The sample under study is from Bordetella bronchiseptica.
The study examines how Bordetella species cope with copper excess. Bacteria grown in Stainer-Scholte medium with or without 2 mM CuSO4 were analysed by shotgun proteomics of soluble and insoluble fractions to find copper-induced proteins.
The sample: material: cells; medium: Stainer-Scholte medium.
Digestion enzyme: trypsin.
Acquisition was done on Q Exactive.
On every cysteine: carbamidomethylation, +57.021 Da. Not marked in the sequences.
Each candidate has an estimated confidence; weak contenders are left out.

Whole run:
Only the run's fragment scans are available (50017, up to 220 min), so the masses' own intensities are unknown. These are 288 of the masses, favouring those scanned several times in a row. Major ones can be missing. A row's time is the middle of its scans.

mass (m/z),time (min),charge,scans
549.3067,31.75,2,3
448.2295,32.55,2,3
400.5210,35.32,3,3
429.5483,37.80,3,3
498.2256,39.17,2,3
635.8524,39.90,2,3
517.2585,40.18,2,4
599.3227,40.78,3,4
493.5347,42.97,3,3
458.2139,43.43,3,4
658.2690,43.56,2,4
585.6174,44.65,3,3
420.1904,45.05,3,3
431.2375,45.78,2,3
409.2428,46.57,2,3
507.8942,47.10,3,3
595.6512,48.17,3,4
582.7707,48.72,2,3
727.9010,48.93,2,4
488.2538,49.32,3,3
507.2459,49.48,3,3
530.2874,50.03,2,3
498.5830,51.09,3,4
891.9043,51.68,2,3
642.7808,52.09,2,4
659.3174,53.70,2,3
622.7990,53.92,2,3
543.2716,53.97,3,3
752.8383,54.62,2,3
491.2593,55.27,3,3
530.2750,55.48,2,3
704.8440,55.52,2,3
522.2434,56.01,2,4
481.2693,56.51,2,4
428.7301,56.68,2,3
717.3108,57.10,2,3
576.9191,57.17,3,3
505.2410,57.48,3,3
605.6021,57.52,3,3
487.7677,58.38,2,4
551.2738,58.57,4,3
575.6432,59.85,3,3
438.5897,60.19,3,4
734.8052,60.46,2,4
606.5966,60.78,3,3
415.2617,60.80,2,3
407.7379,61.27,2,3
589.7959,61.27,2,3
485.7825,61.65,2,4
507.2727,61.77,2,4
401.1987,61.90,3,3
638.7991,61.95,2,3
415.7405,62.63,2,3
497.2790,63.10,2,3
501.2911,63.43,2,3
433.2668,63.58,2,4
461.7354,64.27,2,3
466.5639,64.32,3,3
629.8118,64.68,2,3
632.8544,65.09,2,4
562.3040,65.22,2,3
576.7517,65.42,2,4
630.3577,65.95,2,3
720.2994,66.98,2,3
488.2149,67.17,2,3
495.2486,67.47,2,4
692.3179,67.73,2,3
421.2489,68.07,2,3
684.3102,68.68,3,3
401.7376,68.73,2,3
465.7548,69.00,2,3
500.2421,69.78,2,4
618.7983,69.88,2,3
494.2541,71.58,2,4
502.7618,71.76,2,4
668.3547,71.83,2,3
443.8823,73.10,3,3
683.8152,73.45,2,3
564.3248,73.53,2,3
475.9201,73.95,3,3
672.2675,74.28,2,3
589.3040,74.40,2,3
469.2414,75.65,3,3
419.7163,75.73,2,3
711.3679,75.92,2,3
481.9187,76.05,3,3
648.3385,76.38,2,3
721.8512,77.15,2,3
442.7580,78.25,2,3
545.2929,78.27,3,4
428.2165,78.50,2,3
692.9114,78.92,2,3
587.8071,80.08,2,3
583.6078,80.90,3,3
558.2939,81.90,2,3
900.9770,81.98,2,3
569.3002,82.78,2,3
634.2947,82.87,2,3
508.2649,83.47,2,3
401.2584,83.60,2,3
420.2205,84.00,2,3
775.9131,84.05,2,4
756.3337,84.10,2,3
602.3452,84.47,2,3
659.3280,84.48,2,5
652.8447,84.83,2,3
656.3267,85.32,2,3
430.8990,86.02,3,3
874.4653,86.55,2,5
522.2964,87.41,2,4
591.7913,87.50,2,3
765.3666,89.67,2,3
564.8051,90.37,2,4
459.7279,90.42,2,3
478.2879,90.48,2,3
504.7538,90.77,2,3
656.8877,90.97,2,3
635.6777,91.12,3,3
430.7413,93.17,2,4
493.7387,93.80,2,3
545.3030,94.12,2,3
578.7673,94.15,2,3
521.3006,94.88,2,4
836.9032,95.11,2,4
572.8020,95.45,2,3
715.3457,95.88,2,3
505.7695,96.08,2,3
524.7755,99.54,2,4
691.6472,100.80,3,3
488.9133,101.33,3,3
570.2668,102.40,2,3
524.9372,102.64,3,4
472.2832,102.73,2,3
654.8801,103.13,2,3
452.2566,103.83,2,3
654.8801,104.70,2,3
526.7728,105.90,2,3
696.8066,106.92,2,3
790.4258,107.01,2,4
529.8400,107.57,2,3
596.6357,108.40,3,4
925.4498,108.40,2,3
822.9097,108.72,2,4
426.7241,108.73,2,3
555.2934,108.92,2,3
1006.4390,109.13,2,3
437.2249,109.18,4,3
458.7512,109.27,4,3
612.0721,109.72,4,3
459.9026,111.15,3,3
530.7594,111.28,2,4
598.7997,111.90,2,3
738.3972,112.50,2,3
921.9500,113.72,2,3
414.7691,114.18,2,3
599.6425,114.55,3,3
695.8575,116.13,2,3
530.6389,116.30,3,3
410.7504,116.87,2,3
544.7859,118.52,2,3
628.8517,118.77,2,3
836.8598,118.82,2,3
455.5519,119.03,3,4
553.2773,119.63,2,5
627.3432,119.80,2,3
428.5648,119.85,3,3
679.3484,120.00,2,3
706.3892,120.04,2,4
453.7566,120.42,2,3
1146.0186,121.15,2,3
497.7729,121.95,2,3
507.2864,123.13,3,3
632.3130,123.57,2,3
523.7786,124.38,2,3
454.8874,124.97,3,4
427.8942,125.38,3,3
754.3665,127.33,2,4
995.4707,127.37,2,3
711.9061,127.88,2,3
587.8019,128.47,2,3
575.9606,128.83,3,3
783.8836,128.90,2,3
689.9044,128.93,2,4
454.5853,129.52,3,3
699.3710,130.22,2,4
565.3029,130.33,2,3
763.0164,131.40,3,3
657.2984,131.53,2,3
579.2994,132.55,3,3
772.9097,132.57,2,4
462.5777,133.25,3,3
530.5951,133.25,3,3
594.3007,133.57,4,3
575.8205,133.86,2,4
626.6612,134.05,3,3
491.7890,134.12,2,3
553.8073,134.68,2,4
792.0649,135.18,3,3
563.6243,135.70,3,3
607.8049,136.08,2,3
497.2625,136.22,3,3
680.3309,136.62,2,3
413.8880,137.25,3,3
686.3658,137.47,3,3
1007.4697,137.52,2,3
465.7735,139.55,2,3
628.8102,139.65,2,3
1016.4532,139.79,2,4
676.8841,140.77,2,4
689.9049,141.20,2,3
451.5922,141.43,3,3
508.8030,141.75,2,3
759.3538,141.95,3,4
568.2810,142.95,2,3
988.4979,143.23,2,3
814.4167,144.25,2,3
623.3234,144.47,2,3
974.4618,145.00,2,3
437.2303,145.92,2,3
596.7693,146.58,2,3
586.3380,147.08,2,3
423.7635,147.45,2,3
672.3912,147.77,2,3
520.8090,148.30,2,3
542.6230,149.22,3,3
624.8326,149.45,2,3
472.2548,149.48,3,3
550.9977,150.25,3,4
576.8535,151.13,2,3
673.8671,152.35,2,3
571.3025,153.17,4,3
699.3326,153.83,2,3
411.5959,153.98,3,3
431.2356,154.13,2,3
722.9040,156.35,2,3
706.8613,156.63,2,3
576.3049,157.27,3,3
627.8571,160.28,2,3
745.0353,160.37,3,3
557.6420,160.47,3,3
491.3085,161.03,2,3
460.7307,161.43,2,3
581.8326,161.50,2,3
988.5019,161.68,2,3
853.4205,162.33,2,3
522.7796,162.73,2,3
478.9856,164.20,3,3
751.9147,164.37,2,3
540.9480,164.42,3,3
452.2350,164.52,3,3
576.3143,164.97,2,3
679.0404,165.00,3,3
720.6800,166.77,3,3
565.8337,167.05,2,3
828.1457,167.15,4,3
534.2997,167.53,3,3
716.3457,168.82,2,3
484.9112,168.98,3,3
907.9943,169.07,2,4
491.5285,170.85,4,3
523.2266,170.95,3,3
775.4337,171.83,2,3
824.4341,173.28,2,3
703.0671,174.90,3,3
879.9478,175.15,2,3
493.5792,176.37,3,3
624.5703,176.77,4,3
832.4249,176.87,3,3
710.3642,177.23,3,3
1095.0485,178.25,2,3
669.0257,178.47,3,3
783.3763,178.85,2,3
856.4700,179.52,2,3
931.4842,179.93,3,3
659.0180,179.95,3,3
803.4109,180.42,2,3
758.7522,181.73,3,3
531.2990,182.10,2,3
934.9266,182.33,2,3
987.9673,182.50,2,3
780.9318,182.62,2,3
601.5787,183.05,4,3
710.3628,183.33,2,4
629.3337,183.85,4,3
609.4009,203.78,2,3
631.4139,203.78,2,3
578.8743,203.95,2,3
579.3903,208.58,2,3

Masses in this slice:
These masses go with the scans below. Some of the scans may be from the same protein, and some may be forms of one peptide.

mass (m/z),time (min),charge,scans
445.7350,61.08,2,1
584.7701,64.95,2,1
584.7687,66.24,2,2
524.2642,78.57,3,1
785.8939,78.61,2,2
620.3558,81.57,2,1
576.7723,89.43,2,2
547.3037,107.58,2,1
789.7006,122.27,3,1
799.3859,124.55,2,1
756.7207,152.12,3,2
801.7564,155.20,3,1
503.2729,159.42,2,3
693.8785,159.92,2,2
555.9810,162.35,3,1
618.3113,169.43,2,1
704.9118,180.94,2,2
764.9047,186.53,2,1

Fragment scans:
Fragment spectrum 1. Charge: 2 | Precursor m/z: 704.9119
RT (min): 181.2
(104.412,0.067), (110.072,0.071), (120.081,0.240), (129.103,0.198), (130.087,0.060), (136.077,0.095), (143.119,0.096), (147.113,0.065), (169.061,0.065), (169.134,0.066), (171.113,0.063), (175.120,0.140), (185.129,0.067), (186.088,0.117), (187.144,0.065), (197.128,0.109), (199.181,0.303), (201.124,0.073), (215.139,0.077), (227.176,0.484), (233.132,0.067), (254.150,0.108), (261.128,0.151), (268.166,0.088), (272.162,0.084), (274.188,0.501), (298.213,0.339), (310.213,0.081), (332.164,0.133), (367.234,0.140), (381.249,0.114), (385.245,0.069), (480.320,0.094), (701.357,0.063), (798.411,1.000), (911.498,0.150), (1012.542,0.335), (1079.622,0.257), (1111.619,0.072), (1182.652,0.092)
Assignments: 175.12 y1 | 274.19 y2 | 701.36 y7 | 798.41 y8 | 911.50 y9 | 1012.54 y10 | 1111.62 y11 | 1182.65 y12 | 227.18 b2 | 298.21 b3 | 480.32 b5-H2O | 199.18 a2 | 143.12 int. AV-CO | 171.11 int. AV | 185.13 int. LA | 187.14 int. TL-CO | 197.13 int. TL-H2O | 201.12 int. VT | 215.14 int. TL | 254.15 int. AVT-H2O | 272.16 int. AVT | 385.25 int. LAVT
Proposed sequence: ILAVTLPSPAGDVR 99%
Protein: Exodeoxyribonuclease III (xth_1, A0ABR4REZ5)

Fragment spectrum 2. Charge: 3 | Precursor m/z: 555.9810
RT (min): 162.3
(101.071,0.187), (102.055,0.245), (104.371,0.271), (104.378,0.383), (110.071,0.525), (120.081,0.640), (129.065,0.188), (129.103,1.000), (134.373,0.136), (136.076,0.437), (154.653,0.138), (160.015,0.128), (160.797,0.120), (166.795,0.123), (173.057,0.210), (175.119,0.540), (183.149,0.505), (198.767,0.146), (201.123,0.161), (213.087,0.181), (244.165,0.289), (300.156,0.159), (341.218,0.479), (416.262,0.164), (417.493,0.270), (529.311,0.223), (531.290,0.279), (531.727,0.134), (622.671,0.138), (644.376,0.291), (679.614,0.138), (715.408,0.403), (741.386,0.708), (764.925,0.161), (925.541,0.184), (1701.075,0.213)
Assignments: 175.12 y1 | 416.26 y3 | 531.29 y4 | 644.38 y5 | 715.41 y6 | 925.54 y8 | 529.31 b5 | 741.39 b7 | 300.16 int. ALD | 101.07 immonium Q
Proposed sequence: RGTLTPDPLALDLQR 99%
Protein: N-acetyltransferase YedL (L490_3927, A0ABR4RB21)

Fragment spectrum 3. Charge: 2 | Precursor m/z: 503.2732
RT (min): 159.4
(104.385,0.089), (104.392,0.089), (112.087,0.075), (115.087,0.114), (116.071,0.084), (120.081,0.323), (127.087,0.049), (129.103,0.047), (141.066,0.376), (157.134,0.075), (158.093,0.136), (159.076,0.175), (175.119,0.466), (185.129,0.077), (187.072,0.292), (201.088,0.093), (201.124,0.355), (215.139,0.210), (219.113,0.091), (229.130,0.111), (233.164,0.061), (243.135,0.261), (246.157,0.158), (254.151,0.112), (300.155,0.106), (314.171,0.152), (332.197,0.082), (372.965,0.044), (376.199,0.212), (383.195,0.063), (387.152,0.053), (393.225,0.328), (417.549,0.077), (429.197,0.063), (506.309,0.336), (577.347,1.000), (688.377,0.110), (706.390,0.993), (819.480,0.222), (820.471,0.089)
Assignments: 175.12 y1 | 246.16 y2 | 393.23 y3 | 506.31 y4 | 577.35 y5 | 706.39 y6 | 819.48 y7 | 187.07 b2 | 300.16 b3 | 429.20 b4 | 158.09 y1-NH3 | 229.13 y2-NH3 | 376.20 y3-NH3 | 688.38 y6-H2O | 159.08 a2 | 157.13 int. AI-CO | 185.13 int. AI | 201.09 int. EA | 215.14 int. IE-CO | 219.11 int. FA | 243.14 int. IE | 314.17 int. IEA | 332.20 int. AIF | 112.09 immonium R-NH3 | 120.08 immonium F
Proposed sequence: ADIEAIFAR 99%
Protein: Thioesterase domain-containing protein (L490_0931, A0ABR4RFY2)

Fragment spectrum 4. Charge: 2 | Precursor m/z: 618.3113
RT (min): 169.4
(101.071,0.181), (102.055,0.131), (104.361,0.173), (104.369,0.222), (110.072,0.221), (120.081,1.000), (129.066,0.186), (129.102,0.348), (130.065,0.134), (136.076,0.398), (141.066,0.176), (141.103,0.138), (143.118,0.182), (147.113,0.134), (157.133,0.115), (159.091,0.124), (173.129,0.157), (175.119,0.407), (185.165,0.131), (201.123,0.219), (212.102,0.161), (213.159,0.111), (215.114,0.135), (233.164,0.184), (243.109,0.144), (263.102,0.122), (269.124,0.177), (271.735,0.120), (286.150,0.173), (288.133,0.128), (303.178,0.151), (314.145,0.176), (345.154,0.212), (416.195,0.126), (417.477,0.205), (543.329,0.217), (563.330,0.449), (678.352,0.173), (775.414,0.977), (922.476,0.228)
Assignments: 175.12 y1 | 303.18 y3 | 563.33 y5 | 678.35 y6 | 775.41 y7 | 922.48 y8 | 243.11 b4 | 314.15 b5 | 215.11 y2-NH3 | 286.15 y3-NH3 | 101.07 int. GA-CO | 129.07 int. GA | 263.10 int. DF | 120.08 immonium F
Proposed sequence: GGAGAFPDFIAGR 99%
Protein: Tripartite tricarboxylate transporter family receptor (L490_4585, A0ABR4RKL1)

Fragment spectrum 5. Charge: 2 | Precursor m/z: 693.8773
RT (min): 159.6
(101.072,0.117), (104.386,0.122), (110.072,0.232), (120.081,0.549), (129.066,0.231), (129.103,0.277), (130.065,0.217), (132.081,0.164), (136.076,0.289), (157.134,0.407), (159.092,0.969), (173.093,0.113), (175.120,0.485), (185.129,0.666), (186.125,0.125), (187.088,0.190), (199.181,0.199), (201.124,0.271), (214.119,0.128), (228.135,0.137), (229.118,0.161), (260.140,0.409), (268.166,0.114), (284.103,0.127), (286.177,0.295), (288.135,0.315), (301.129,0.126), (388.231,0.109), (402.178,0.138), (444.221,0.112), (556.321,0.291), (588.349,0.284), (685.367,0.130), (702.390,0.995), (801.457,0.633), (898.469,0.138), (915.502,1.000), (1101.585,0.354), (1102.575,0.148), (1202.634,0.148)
Assignments: 175.12 y1 | 388.23 y3 | 588.35 y5 | 702.39 y6 | 801.46 y7 | 915.50 y8 | 1101.59 y9 | 1202.63 y10 | 185.13 b2 | 286.18 b3 | 685.37 b6 | 898.47 y8-NH3 | 268.17 b3-H2O | 157.13 a2 | 173.09 int. AT | 186.13 int. NV-CO | 201.12 int. SL | 214.12 int. NV | 228.14 int. LN | 260.14 int. TW-CO | 288.14 int. TW | 301.13 int. WN | 402.18 int. TWN | 159.09 immonium W
Proposed sequence: LATWNVNSLNVR 99%
Protein: Exodeoxyribonuclease III (xth_1, A0ABR4REZ5)

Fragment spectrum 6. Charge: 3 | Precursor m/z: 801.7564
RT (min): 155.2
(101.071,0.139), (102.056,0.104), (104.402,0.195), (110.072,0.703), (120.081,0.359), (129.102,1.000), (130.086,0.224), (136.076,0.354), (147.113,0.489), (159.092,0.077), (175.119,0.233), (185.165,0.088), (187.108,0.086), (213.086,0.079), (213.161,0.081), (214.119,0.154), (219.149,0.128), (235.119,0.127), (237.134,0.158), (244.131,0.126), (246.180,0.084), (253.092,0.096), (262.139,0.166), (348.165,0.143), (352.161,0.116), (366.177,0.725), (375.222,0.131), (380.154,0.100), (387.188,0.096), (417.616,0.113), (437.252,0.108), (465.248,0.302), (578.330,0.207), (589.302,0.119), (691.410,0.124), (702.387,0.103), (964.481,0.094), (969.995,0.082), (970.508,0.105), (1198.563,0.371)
Assignments: 147.11 y1 | 262.14 y2 | 375.22 y3 | 1198.56 y10 | 970.00 y17 2+ | 366.18 b3 | 465.25 b4 | 578.33 b5 | 691.41 b6 | 129.10 y1-H2O | 130.09 y1-NH3 | 244.13 y2-H2O | 348.17 b3-H2O | 437.25 a4 | 185.17 int. VL-CO | 213.16 int. VL | 235.12 int. PH | 237.13 int. HV | 253.09 int. DH | 352.16 int. DHV | 387.19 int. LSDA | 110.07 immonium H
Proposed sequence: IDHVLLSDALKPHCVACVIDK 90%
Protein: Exodeoxyribonuclease III (xth_1, A0ABR4REZ5)

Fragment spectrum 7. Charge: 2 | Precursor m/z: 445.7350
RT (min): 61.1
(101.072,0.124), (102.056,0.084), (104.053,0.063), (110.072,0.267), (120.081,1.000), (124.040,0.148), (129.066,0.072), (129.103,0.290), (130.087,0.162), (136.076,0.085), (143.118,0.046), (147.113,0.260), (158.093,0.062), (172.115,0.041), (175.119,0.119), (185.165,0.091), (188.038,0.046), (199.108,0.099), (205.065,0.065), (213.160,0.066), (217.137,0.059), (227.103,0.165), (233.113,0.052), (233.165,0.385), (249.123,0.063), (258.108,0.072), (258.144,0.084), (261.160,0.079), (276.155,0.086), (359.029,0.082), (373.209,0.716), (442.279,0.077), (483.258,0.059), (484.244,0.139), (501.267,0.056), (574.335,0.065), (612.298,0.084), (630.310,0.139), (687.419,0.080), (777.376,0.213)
Assignments: 147.11 y1 | 276.16 y2 | 373.21 y3 | 501.27 y4 | 630.31 y5 | 777.38 y6 | 261.16 b2 | 129.10 y1-H2O | 130.09 y1-NH3 | 258.14 y2-H2O | 483.26 y4-H2O | 484.24 y4-NH3 | 612.30 y5-H2O | 233.17 a2 | 199.11 int. PE-CO | 227.10 int. PE | 258.11 int. EQ | 101.07 immonium Q | 102.06 immonium E | 120.08 immonium F
Proposed sequence: LFEQPEK 99%
Protein: Exodeoxyribonuclease III (xth_1, A0ABR4REZ5)

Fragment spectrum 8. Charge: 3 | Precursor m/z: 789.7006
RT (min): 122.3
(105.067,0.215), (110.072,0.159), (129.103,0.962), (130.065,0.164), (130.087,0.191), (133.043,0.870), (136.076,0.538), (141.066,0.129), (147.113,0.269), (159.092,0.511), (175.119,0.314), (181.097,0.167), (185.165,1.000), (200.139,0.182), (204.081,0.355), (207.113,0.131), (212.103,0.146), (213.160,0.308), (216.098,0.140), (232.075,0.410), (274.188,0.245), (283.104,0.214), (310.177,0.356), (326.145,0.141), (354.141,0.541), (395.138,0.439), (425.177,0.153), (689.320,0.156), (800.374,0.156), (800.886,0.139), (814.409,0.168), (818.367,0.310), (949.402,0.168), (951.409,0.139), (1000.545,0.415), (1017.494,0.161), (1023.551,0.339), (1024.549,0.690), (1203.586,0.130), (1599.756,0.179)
Assignments: 147.11 y1 | 310.18 y2 | 1017.49 y8 | 1203.59 y10 | 1599.76 y14 | 800.37 y14 2+ | 213.16 b2 | 129.10 y1-H2O | 130.09 y1-NH3 | 185.17 a2 | 395.14 int. CAY | 133.04 immonium C(cam) | 136.08 immonium Y
Proposed sequence: VICAYCPNGQSVDSDKYVYK picked at isotope +1 90%
Protein: Exodeoxyribonuclease III (xth_1, A0ABR4REZ5)

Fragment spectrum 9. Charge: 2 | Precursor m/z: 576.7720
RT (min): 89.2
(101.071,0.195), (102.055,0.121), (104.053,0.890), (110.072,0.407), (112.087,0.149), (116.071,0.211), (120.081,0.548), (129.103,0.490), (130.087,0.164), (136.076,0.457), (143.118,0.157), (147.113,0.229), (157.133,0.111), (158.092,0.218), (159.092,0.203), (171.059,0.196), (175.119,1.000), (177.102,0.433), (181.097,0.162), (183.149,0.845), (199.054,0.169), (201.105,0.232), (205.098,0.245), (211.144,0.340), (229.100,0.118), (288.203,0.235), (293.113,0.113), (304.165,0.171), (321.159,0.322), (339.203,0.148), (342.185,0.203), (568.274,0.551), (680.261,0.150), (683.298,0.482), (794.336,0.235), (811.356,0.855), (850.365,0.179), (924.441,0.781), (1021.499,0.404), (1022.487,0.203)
Assignments: 175.12 y1 | 304.17 y2 | 568.27 y4 | 683.30 y5 | 811.36 y6 | 924.44 y7 | 1021.50 y8 | 229.10 b2 | 342.19 b3 | 158.09 y1-NH3 | 794.34 y6-NH3 | 201.11 a2 | 183.15 int. PL-CO | 211.14 int. PL | 293.11 int. YE | 339.20 int. PLQ | 101.07 immonium Q | 102.06 immonium E | 104.05 immonium M | 112.09 immonium R-NH3 | 136.08 immonium Y
Proposed sequence: MPLQDTYER 99%
Protein: Thioesterase domain-containing protein (L490_0931, A0ABR4RFY2)

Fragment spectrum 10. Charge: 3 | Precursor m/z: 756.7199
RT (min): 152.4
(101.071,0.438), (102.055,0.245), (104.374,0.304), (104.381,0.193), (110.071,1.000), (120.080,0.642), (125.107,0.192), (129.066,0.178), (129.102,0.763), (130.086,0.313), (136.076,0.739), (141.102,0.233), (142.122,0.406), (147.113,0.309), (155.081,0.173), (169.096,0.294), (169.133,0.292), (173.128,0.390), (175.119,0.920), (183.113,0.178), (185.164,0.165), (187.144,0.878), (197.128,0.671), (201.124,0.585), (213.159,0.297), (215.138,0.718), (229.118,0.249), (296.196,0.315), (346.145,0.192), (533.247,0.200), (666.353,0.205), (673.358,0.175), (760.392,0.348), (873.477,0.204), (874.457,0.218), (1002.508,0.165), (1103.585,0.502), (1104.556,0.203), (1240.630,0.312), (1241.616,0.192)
Assignments: 175.12 y1 | 673.36 y6 | 760.39 y7 | 873.48 y8 | 1002.51 y9 | 1103.59 y10 | 1240.63 y11 | 215.14 b2 | 197.13 b2-H2O | 296.20 b3-H2O | 187.14 a2 | 173.13 int. TV-CO | 183.11 int. TV-H2O | 201.12 int. TV | 229.12 int. VE | 101.07 immonium Q | 102.06 immonium E | 110.07 immonium H
Proposed sequence: LTVEQSEQLHTELSAANLER 90%
Protein: N-acetyltransferase YedL (L490_3927, A0ABR4RB21)

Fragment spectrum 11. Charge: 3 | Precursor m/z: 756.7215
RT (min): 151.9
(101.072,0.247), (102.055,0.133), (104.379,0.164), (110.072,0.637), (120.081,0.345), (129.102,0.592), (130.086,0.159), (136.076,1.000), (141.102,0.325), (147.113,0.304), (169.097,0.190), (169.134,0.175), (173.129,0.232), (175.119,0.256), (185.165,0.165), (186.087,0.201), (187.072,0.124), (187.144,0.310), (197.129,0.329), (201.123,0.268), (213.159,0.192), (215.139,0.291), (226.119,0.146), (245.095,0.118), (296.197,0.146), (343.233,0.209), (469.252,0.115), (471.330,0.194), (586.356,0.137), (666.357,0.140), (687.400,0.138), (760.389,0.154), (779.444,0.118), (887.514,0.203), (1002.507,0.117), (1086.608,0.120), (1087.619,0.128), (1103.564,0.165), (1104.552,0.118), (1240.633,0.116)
Same precursor as scan 10. Recurring here: that scan's b2, y1, y7, y9, y10 and y11.
Assignments: 175.12 y1 | 760.39 y7 | 1002.51 y9 | 1103.56 y10 | 1240.63 y11 | 215.14 b2 | 197.13 b2-H2O | 296.20 b3-H2O | 187.14 a2 | 101.07 immonium Q | 102.06 immonium E | 110.07 immonium H
Proposed sequence: LTVEQSEQLHTELSAANLER 90%
Protein: N-acetyltransferase YedL (L490_3927, A0ABR4RB21)

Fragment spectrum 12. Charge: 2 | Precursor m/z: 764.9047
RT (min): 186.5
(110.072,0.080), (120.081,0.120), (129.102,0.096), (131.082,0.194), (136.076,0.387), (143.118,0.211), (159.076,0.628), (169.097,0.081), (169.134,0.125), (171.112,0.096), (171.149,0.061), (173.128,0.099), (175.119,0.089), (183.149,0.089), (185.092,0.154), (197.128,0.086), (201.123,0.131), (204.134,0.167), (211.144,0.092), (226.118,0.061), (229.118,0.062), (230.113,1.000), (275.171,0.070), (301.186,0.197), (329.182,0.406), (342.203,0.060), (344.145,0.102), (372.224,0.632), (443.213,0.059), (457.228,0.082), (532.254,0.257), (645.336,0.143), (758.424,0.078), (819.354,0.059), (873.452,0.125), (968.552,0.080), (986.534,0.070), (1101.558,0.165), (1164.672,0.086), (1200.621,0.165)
Assignments: 204.13 y2 | 275.17 y3 | 372.22 y4 | 532.25 y5 | 645.34 y6 | 758.42 y7 | 873.45 y8 | 986.53 y9 | 1101.56 y10 | 1200.62 y11 | 159.08 b2 | 230.11 b3 | 329.18 b4 | 129.10 y1-H2O | 131.08 a2 | 301.19 a4 | 143.12 int. AV-CO | 169.10 int. PA | 171.11 int. AV | 201.12 int. DI-CO | 226.12 int. PAG | 229.12 int. DI | 342.20 int. IDI | 344.15 int. DID | 443.21 int. VDID | 457.23 int. DIDI
Proposed sequence: SAAVVDIDILCPAGK 99%
Protein: Thioesterase domain-containing protein (L490_0931, A0ABR4RFY2)

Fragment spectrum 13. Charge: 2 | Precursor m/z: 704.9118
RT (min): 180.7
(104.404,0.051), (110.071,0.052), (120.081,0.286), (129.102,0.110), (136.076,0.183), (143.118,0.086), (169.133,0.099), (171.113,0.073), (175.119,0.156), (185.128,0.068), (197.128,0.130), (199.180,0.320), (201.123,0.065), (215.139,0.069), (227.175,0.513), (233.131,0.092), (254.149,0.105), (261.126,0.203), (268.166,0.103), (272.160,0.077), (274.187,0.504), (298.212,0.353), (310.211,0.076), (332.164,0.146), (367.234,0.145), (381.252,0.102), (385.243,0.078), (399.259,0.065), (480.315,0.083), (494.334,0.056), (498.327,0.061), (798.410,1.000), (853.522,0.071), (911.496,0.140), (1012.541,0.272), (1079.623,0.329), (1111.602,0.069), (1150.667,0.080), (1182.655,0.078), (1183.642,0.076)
The same precursor as scan 1. Shared peaks include scan 1's b3, y1, y2, y8, y9, y10, y11 and y12.
Assignments: 175.12 y1 | 274.19 y2 | 798.41 y8 | 911.50 y9 | 1012.54 y10 | 1111.60 y11 | 1182.66 y12 | 227.18 b2 | 298.21 b3 | 498.33 b5 | 480.32 b5-H2O | 199.18 a2 | 143.12 int. AV-CO | 171.11 int. AV | 185.13 int. LA | 197.13 int. TL-H2O | 201.12 int. VT | 215.14 int. TL | 254.15 int. AVT-H2O | 272.16 int. AVT | 385.24 int. LAVT
Proposed sequence: ILAVTLPSPAGDVR 99%
Protein: Exodeoxyribonuclease III (xth_1, A0ABR4REZ5)

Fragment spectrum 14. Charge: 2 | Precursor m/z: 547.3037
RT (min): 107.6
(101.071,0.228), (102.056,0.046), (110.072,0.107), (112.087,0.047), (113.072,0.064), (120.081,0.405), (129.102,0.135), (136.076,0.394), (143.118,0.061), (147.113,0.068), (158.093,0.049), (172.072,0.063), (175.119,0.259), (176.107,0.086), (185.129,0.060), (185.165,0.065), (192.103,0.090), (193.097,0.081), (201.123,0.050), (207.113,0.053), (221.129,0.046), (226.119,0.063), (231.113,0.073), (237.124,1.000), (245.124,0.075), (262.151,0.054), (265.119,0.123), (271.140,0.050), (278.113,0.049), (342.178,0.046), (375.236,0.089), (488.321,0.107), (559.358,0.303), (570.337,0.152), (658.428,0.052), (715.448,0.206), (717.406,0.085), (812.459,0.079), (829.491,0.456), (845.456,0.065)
Assignments: 175.12 y1 | 262.15 y2 | 375.24 y3 | 488.32 y4 | 559.36 y5 | 658.43 y6 | 715.45 y7 | 829.49 y8 | 265.12 b2 | 158.09 y1-NH3 | 245.12 y2-NH3 | 812.46 y8-NH3 | 237.12 a2 | 172.07 int. NG | 185.13 int. AI | 201.12 int. IS | 271.14 int. NGV | 278.11 int. YN | 342.18 int. NGVA | 112.09 immonium R-NH3 | 136.08 immonium Y
Proposed sequence: TYNGVAIISR 99%
Protein: Exodeoxyribonuclease III (xth_1, A0ABR4REZ5)

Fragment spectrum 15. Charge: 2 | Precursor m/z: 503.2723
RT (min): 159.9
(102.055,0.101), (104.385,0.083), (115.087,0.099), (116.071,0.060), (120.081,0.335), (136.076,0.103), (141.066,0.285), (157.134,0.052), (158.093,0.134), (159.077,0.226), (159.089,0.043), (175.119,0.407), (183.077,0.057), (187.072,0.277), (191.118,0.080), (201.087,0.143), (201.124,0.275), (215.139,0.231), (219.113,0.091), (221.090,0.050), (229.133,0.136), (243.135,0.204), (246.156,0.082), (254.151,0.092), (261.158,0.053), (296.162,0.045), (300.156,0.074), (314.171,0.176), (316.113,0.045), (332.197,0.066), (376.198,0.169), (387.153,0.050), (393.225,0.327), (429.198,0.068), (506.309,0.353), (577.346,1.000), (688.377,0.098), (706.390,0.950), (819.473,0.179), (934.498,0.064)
Same precursor as scan 3. Shared peaks include that scan's b4, y1, y2, y3, y4, y5, y6 and y7.
Assignments: 175.12 y1 | 246.16 y2 | 393.23 y3 | 506.31 y4 | 577.35 y5 | 706.39 y6 | 819.47 y7 | 934.50 y8 | 187.07 b2 | 300.16 b3 | 429.20 b4 | 158.09 y1-NH3 | 229.13 y2-NH3 | 376.20 y3-NH3 | 688.38 y6-H2O | 159.08 a2 | 183.08 int. EA-H2O | 191.12 int. FA-CO | 201.09 int. EA | 215.14 int. IE-CO | 219.11 int. FA | 243.14 int. IE | 261.16 int. IF | 296.16 int. IEA-H2O | 314.17 int. IEA | 332.20 int. AIF | 102.06 immonium E | 120.08 immonium F
Proposed sequence: ADIEAIFAR 99%
Protein: Thioesterase domain-containing protein (L490_0931, A0ABR4RFY2)

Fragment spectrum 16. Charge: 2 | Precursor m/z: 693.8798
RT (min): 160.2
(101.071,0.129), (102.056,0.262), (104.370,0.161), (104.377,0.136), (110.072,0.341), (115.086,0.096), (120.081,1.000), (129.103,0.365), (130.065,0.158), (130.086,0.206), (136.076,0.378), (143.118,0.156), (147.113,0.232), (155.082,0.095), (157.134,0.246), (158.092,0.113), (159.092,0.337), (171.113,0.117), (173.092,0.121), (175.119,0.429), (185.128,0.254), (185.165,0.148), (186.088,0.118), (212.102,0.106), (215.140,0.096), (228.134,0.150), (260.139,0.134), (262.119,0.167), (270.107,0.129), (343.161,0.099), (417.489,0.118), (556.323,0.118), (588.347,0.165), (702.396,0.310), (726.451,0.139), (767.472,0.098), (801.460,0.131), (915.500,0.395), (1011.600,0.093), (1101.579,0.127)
Same precursor as scan 5. Recurring here: that scan's b2, y1, y5, y6, y7, y8 and y9.
Assignments: 175.12 y1 | 588.35 y5 | 702.40 y6 | 801.46 y7 | 915.50 y8 | 1101.58 y9 | 185.13 b2 | 158.09 y1-NH3 | 157.13 a2 | 159.09 immonium W
Proposed sequence: LATWNVNSLNVR 99%
Protein: Exodeoxyribonuclease III (xth_1, A0ABR4REZ5)

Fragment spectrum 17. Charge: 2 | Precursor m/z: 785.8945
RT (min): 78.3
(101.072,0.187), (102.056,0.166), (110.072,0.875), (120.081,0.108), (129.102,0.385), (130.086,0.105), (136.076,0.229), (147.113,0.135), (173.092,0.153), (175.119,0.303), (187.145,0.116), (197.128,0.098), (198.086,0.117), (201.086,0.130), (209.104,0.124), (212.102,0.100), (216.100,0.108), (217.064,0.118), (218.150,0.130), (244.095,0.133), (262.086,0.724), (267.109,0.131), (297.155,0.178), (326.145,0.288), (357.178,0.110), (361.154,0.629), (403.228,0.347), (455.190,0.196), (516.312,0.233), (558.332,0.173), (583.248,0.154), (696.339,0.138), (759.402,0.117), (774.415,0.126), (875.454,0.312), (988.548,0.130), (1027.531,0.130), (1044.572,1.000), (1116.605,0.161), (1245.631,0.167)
Assignments: 175.12 y1 | 558.33 y5 | 774.42 y7 | 875.45 y8 | 988.55 y9 | 1116.61 y10 | 1245.63 y11 | 326.15 b3 | 455.19 b4 | 583.25 b5 | 696.34 b6 | 101.07 immonium Q | 102.06 immonium E | 110.07 immonium H
Proposed sequence: STHEQLTTDLAQAR 99%
Protein: N-acetyltransferase YedL (L490_3927, A0ABR4RB21)

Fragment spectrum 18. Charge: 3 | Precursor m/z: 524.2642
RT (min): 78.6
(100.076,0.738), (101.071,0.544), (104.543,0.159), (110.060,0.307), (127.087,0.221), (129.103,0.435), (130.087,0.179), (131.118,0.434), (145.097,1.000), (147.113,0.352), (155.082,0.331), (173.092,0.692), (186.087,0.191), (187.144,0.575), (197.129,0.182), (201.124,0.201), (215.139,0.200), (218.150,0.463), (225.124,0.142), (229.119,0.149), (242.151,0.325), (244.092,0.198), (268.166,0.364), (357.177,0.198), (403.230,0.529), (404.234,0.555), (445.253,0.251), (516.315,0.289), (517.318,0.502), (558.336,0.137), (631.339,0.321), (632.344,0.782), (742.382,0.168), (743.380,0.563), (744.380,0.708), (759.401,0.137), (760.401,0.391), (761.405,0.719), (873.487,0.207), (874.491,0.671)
Assignments: 445.25 y4 | 558.34 y5 | 742.38 y13 2+ | 101.07 immonium Q
Proposed sequence: STHEQLTTDLAQAR 60% / something unlisted 40%
Protein: N-acetyltransferase YedL (L490_3927, A0ABR4RB21), if the peptide is right
Another precursor seems to contribute: ATLQDLGQAK (2+), giving 147.11 y1 | 173.09 b2 | 218.15 y2 | 403.23 y4 | 516.32 y5 | 631.34 y6 | 759.40 y7

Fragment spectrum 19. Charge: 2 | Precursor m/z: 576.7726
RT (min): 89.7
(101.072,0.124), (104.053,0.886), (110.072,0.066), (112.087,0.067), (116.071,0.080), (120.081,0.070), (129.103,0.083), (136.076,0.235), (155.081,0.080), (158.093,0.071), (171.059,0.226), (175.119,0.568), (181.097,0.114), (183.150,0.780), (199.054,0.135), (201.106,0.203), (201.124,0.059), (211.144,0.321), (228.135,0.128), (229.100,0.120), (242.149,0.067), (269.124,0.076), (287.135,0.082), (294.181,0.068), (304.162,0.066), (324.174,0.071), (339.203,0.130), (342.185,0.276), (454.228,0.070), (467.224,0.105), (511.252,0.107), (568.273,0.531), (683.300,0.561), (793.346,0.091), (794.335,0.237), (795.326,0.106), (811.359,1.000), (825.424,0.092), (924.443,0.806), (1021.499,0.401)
The same precursor as scan 9. Recurring here: that scan's b3, y1, y2, y4, y5, y6, y7 and y8.
Assignments: 175.12 y1 | 304.16 y2 | 467.22 y3 | 568.27 y4 | 683.30 y5 | 811.36 y6 | 924.44 y7 | 1021.50 y8 | 511.25 y8 2+ | 229.10 b2 | 342.19 b3 | 158.09 y1-NH3 | 287.14 y2-NH3 | 793.35 y6-H2O | 794.34 y6-NH3 | 324.17 b3-H2O | 201.11 a2 | 183.15 int. PL-CO | 211.14 int. PL | 242.15 int. LQ | 339.20 int. PLQ | 454.23 int. PLQD | 101.07 immonium Q | 104.05 immonium M | 112.09 immonium R-NH3 | 136.08 immonium Y
Proposed sequence: MPLQDTYER 99%
Protein: Thioesterase domain-containing protein (L490_0931, A0ABR4RFY2)

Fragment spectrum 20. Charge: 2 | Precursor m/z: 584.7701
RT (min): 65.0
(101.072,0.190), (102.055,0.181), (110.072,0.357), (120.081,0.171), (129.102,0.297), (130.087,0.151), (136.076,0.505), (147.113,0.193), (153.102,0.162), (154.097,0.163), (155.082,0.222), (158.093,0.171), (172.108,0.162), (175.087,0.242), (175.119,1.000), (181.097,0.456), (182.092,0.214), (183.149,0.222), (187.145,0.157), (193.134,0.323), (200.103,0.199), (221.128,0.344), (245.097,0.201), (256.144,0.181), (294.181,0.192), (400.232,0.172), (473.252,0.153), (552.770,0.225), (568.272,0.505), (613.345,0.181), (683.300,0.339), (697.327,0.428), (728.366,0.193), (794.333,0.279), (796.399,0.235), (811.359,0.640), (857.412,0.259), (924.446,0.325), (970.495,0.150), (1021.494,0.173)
Relative to scan 19, the neutral mass is about 15.99 Da heavier. Shared peaks include scan 19's y1, y4, y5, y6, y7 and y8. Moved by the same mass: scan 19's b2 to 245.10.
Assignments: 175.12 y1 | 568.27 y4 | 683.30 y5 | 811.36 y6 | 924.45 y7 | 1021.49 y8 | 245.10 b2 | 158.09 y1-NH3 | 794.33 y6-NH3 | 181.10 b2-CH4SO | 294.18 b3-CH4SO | 552.77 p-CH4SO 2+ | 101.07 immonium Q | 102.06 immonium E | 136.08 immonium Y
Proposed sequence: M(+15.99)PLQDTYER 99%
Protein: Thioesterase domain-containing protein (L490_0931, A0ABR4RFY2)

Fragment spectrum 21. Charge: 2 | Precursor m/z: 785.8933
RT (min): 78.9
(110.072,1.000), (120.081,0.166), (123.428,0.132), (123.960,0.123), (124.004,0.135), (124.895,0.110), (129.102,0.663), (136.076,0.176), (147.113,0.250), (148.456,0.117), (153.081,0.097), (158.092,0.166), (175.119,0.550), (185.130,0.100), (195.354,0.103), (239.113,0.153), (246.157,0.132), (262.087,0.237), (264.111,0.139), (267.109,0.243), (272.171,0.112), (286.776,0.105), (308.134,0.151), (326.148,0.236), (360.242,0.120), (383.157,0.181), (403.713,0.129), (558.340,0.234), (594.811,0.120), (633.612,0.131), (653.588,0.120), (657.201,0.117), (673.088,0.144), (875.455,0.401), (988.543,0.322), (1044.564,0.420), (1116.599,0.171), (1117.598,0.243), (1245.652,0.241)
The same precursor as scan 17. Shared peaks include scan 17's b3, y1, y5, y8, y9, y10 and y11.
Assignments: 175.12 y1 | 246.16 y2 | 558.34 y5 | 875.46 y8 | 988.54 y9 | 1116.60 y10 | 1245.65 y11 | 326.15 b3 | 158.09 y1-NH3 | 308.13 b3-H2O | 185.13 int. LA | 239.11 int. TH | 267.11 int. HE | 110.07 immonium H
Proposed sequence: STHEQLTTDLAQAR 99%
Protein: N-acetyltransferase YedL (L490_3927, A0ABR4RB21)

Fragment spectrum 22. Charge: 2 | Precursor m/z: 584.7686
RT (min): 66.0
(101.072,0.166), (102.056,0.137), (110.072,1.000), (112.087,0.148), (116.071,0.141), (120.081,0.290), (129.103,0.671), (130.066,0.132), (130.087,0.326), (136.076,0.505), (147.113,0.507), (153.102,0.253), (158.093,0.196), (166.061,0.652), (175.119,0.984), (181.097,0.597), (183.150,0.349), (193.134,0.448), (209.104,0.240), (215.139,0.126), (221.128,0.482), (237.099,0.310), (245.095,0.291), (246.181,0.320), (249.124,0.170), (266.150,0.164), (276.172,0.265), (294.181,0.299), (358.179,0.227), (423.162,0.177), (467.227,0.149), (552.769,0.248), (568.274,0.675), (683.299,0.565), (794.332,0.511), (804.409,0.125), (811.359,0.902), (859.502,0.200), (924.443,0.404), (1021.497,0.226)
Same precursor as scan 20. The peaks in common include that scan's b2, y1, y4, y5, y6, y7 and y8.
Assignments: 175.12 y1 | 467.23 y3 | 568.27 y4 | 683.30 y5 | 811.36 y6 | 924.44 y7 | 1021.50 y8 | 245.10 b2 | 358.18 b3 | 158.09 y1-NH3 | 794.33 y6-NH3 | 181.10 b2-CH4SO | 294.18 b3-CH4SO | 552.77 p-CH4SO 2+ | 101.07 immonium Q | 102.06 immonium E | 112.09 immonium R-NH3 | 136.08 immonium Y
Proposed sequence: M(+15.99)PLQDTYER 99%
Protein: Thioesterase domain-containing protein (L490_0931, A0ABR4RFY2)

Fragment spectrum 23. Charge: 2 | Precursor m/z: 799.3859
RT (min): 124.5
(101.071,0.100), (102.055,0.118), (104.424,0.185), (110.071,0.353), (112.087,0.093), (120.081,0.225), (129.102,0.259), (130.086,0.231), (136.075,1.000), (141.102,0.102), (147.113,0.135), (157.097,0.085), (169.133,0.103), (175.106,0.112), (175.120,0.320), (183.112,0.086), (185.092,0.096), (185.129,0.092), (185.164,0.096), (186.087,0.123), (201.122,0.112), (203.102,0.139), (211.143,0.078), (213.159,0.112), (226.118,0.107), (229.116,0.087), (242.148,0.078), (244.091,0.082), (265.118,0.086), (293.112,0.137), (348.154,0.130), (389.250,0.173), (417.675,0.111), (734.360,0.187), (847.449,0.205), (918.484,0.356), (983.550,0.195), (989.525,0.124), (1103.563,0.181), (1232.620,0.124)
Assignments: 175.12 y1 | 389.25 y3 | 734.36 y6 | 847.45 y7 | 918.48 y8 | 989.53 y9 | 1103.56 y10 | 1232.62 y11 | 203.10 b2 | 185.09 b2-H2O | 348.15 b3-H2O | 175.11 a2 | 185.13 int. AL | 186.09 int. NA | 244.09 int. EN | 265.12 int. TY | 293.11 int. YE | 102.06 immonium E | 112.09 immonium R-NH3 | 136.08 immonium Y
Proposed sequence: TTYENAALTEDTLR 99%
Protein: N-acetyltransferase YedL (L490_3244, A0ABR4RHS3)

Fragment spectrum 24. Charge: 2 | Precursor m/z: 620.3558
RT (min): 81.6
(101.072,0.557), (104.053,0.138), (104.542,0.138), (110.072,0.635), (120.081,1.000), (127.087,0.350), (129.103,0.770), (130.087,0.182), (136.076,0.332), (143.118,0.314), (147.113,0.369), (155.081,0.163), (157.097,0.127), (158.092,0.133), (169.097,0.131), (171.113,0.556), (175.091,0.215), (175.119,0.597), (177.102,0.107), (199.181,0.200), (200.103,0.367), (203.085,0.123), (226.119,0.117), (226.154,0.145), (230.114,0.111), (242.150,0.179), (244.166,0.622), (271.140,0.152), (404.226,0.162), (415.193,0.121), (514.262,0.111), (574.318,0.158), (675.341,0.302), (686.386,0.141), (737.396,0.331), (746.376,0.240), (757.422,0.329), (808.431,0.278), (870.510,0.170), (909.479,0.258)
Assignments: 147.11 y1 | 244.17 y2 | 686.39 y7 | 757.42 y8 | 870.51 y9 | 171.11 b2 | 242.15 b3 | 129.10 y1-H2O | 130.09 y1-NH3 | 226.15 y2-H2O | 808.43 b9-H2O | 143.12 a2 | 271.14 int. AAQ | 101.07 immonium Q
Proposed sequence: VAAQLASQGAVPK 99%
Protein: Tripartite tricarboxylate transporter family receptor (L490_4585, A0ABR4RKL1)

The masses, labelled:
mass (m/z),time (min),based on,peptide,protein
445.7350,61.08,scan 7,LFEQPEK,Exodeoxyribonuclease III (A0ABR4REZ5)
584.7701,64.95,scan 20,M(+15.99)PLQDTYER,Thioesterase domain-containing protein (A0ABR4RFY2)
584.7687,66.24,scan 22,M(+15.99)PLQDTYER,Thioesterase domain-containing protein (A0ABR4RFY2)
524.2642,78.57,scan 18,STHEQLTTDLAQAR (uncertain),"N-acetyltransferase YedL (A0ABR4RB21), if the peptide is right"
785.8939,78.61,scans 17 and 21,STHEQLTTDLAQAR,N-acetyltransferase YedL (A0ABR4RB21)
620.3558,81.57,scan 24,VAAQLASQGAVPK,Tripartite tricarboxylate transporter family receptor (A0ABR4RKL1)
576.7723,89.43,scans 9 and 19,MPLQDTYER,Thioesterase domain-containing protein (A0ABR4RFY2)
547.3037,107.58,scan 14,TYNGVAIISR,Exodeoxyribonuclease III (A0ABR4REZ5)
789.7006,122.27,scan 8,VICAYCPNGQSVDSDKYVYK picked at isotope +1,Exodeoxyribonuclease III (A0ABR4REZ5)
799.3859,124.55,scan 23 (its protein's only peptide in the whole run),TTYENAALTEDTLR,N-acetyltransferase YedL (A0ABR4RHS3) (rests on one peptide)
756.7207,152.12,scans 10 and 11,LTVEQSEQLHTELSAANLER,N-acetyltransferase YedL (A0ABR4RB21)
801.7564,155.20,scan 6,IDHVLLSDALKPHCVACVIDK,Exodeoxyribonuclease III (A0ABR4REZ5)
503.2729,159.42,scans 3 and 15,ADIEAIFAR,Thioesterase domain-containing protein (A0ABR4RFY2)
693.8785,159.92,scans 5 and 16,LATWNVNSLNVR,Exodeoxyribonuclease III (A0ABR4REZ5)
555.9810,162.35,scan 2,RGTLTPDPLALDLQR,N-acetyltransferase YedL (A0ABR4RB21)
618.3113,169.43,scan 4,GGAGAFPDFIAGR,Tripartite tricarboxylate transporter family receptor (A0ABR4RKL1)
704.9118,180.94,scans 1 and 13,ILAVTLPSPAGDVR,Exodeoxyribonuclease III (A0ABR4REZ5)
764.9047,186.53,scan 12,SAAVVDIDILCPAGK,Thioesterase domain-containing protein (A0ABR4RFY2)

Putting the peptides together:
- Scans 1, 5, 6, 7, 8, 13, 14 and 16: 6 peptides of Exodeoxyribonuclease III (xth_1, A0ABR4REZ5). These scans cover residues 3-14, 61-70, 90-123, 193-199 and 219-239 of its 260 residues.
- Scans 2, 10, 11, 17 and 21: 3 peptides of N-acetyltransferase YedL (L490_3927, A0ABR4RB21). These scans cover residues 55-74, 93-106 and 179-193 of its 233 residues. Scan 18 may belong here too.
- Scans 3, 9, 12, 15, 19, 20 and 22: 3 peptides of Thioesterase domain-containing protein (L490_0931, A0ABR4RFY2). These scans cover residues 12-20, 45-53 and 116-130 of its 144 residues.
- Scans 4 and 24: 2 peptides of Tripartite tricarboxylate transporter family receptor (L490_4585, A0ABR4RKL1). These scans cover residues 187-199 and 282-294 of its 324 residues.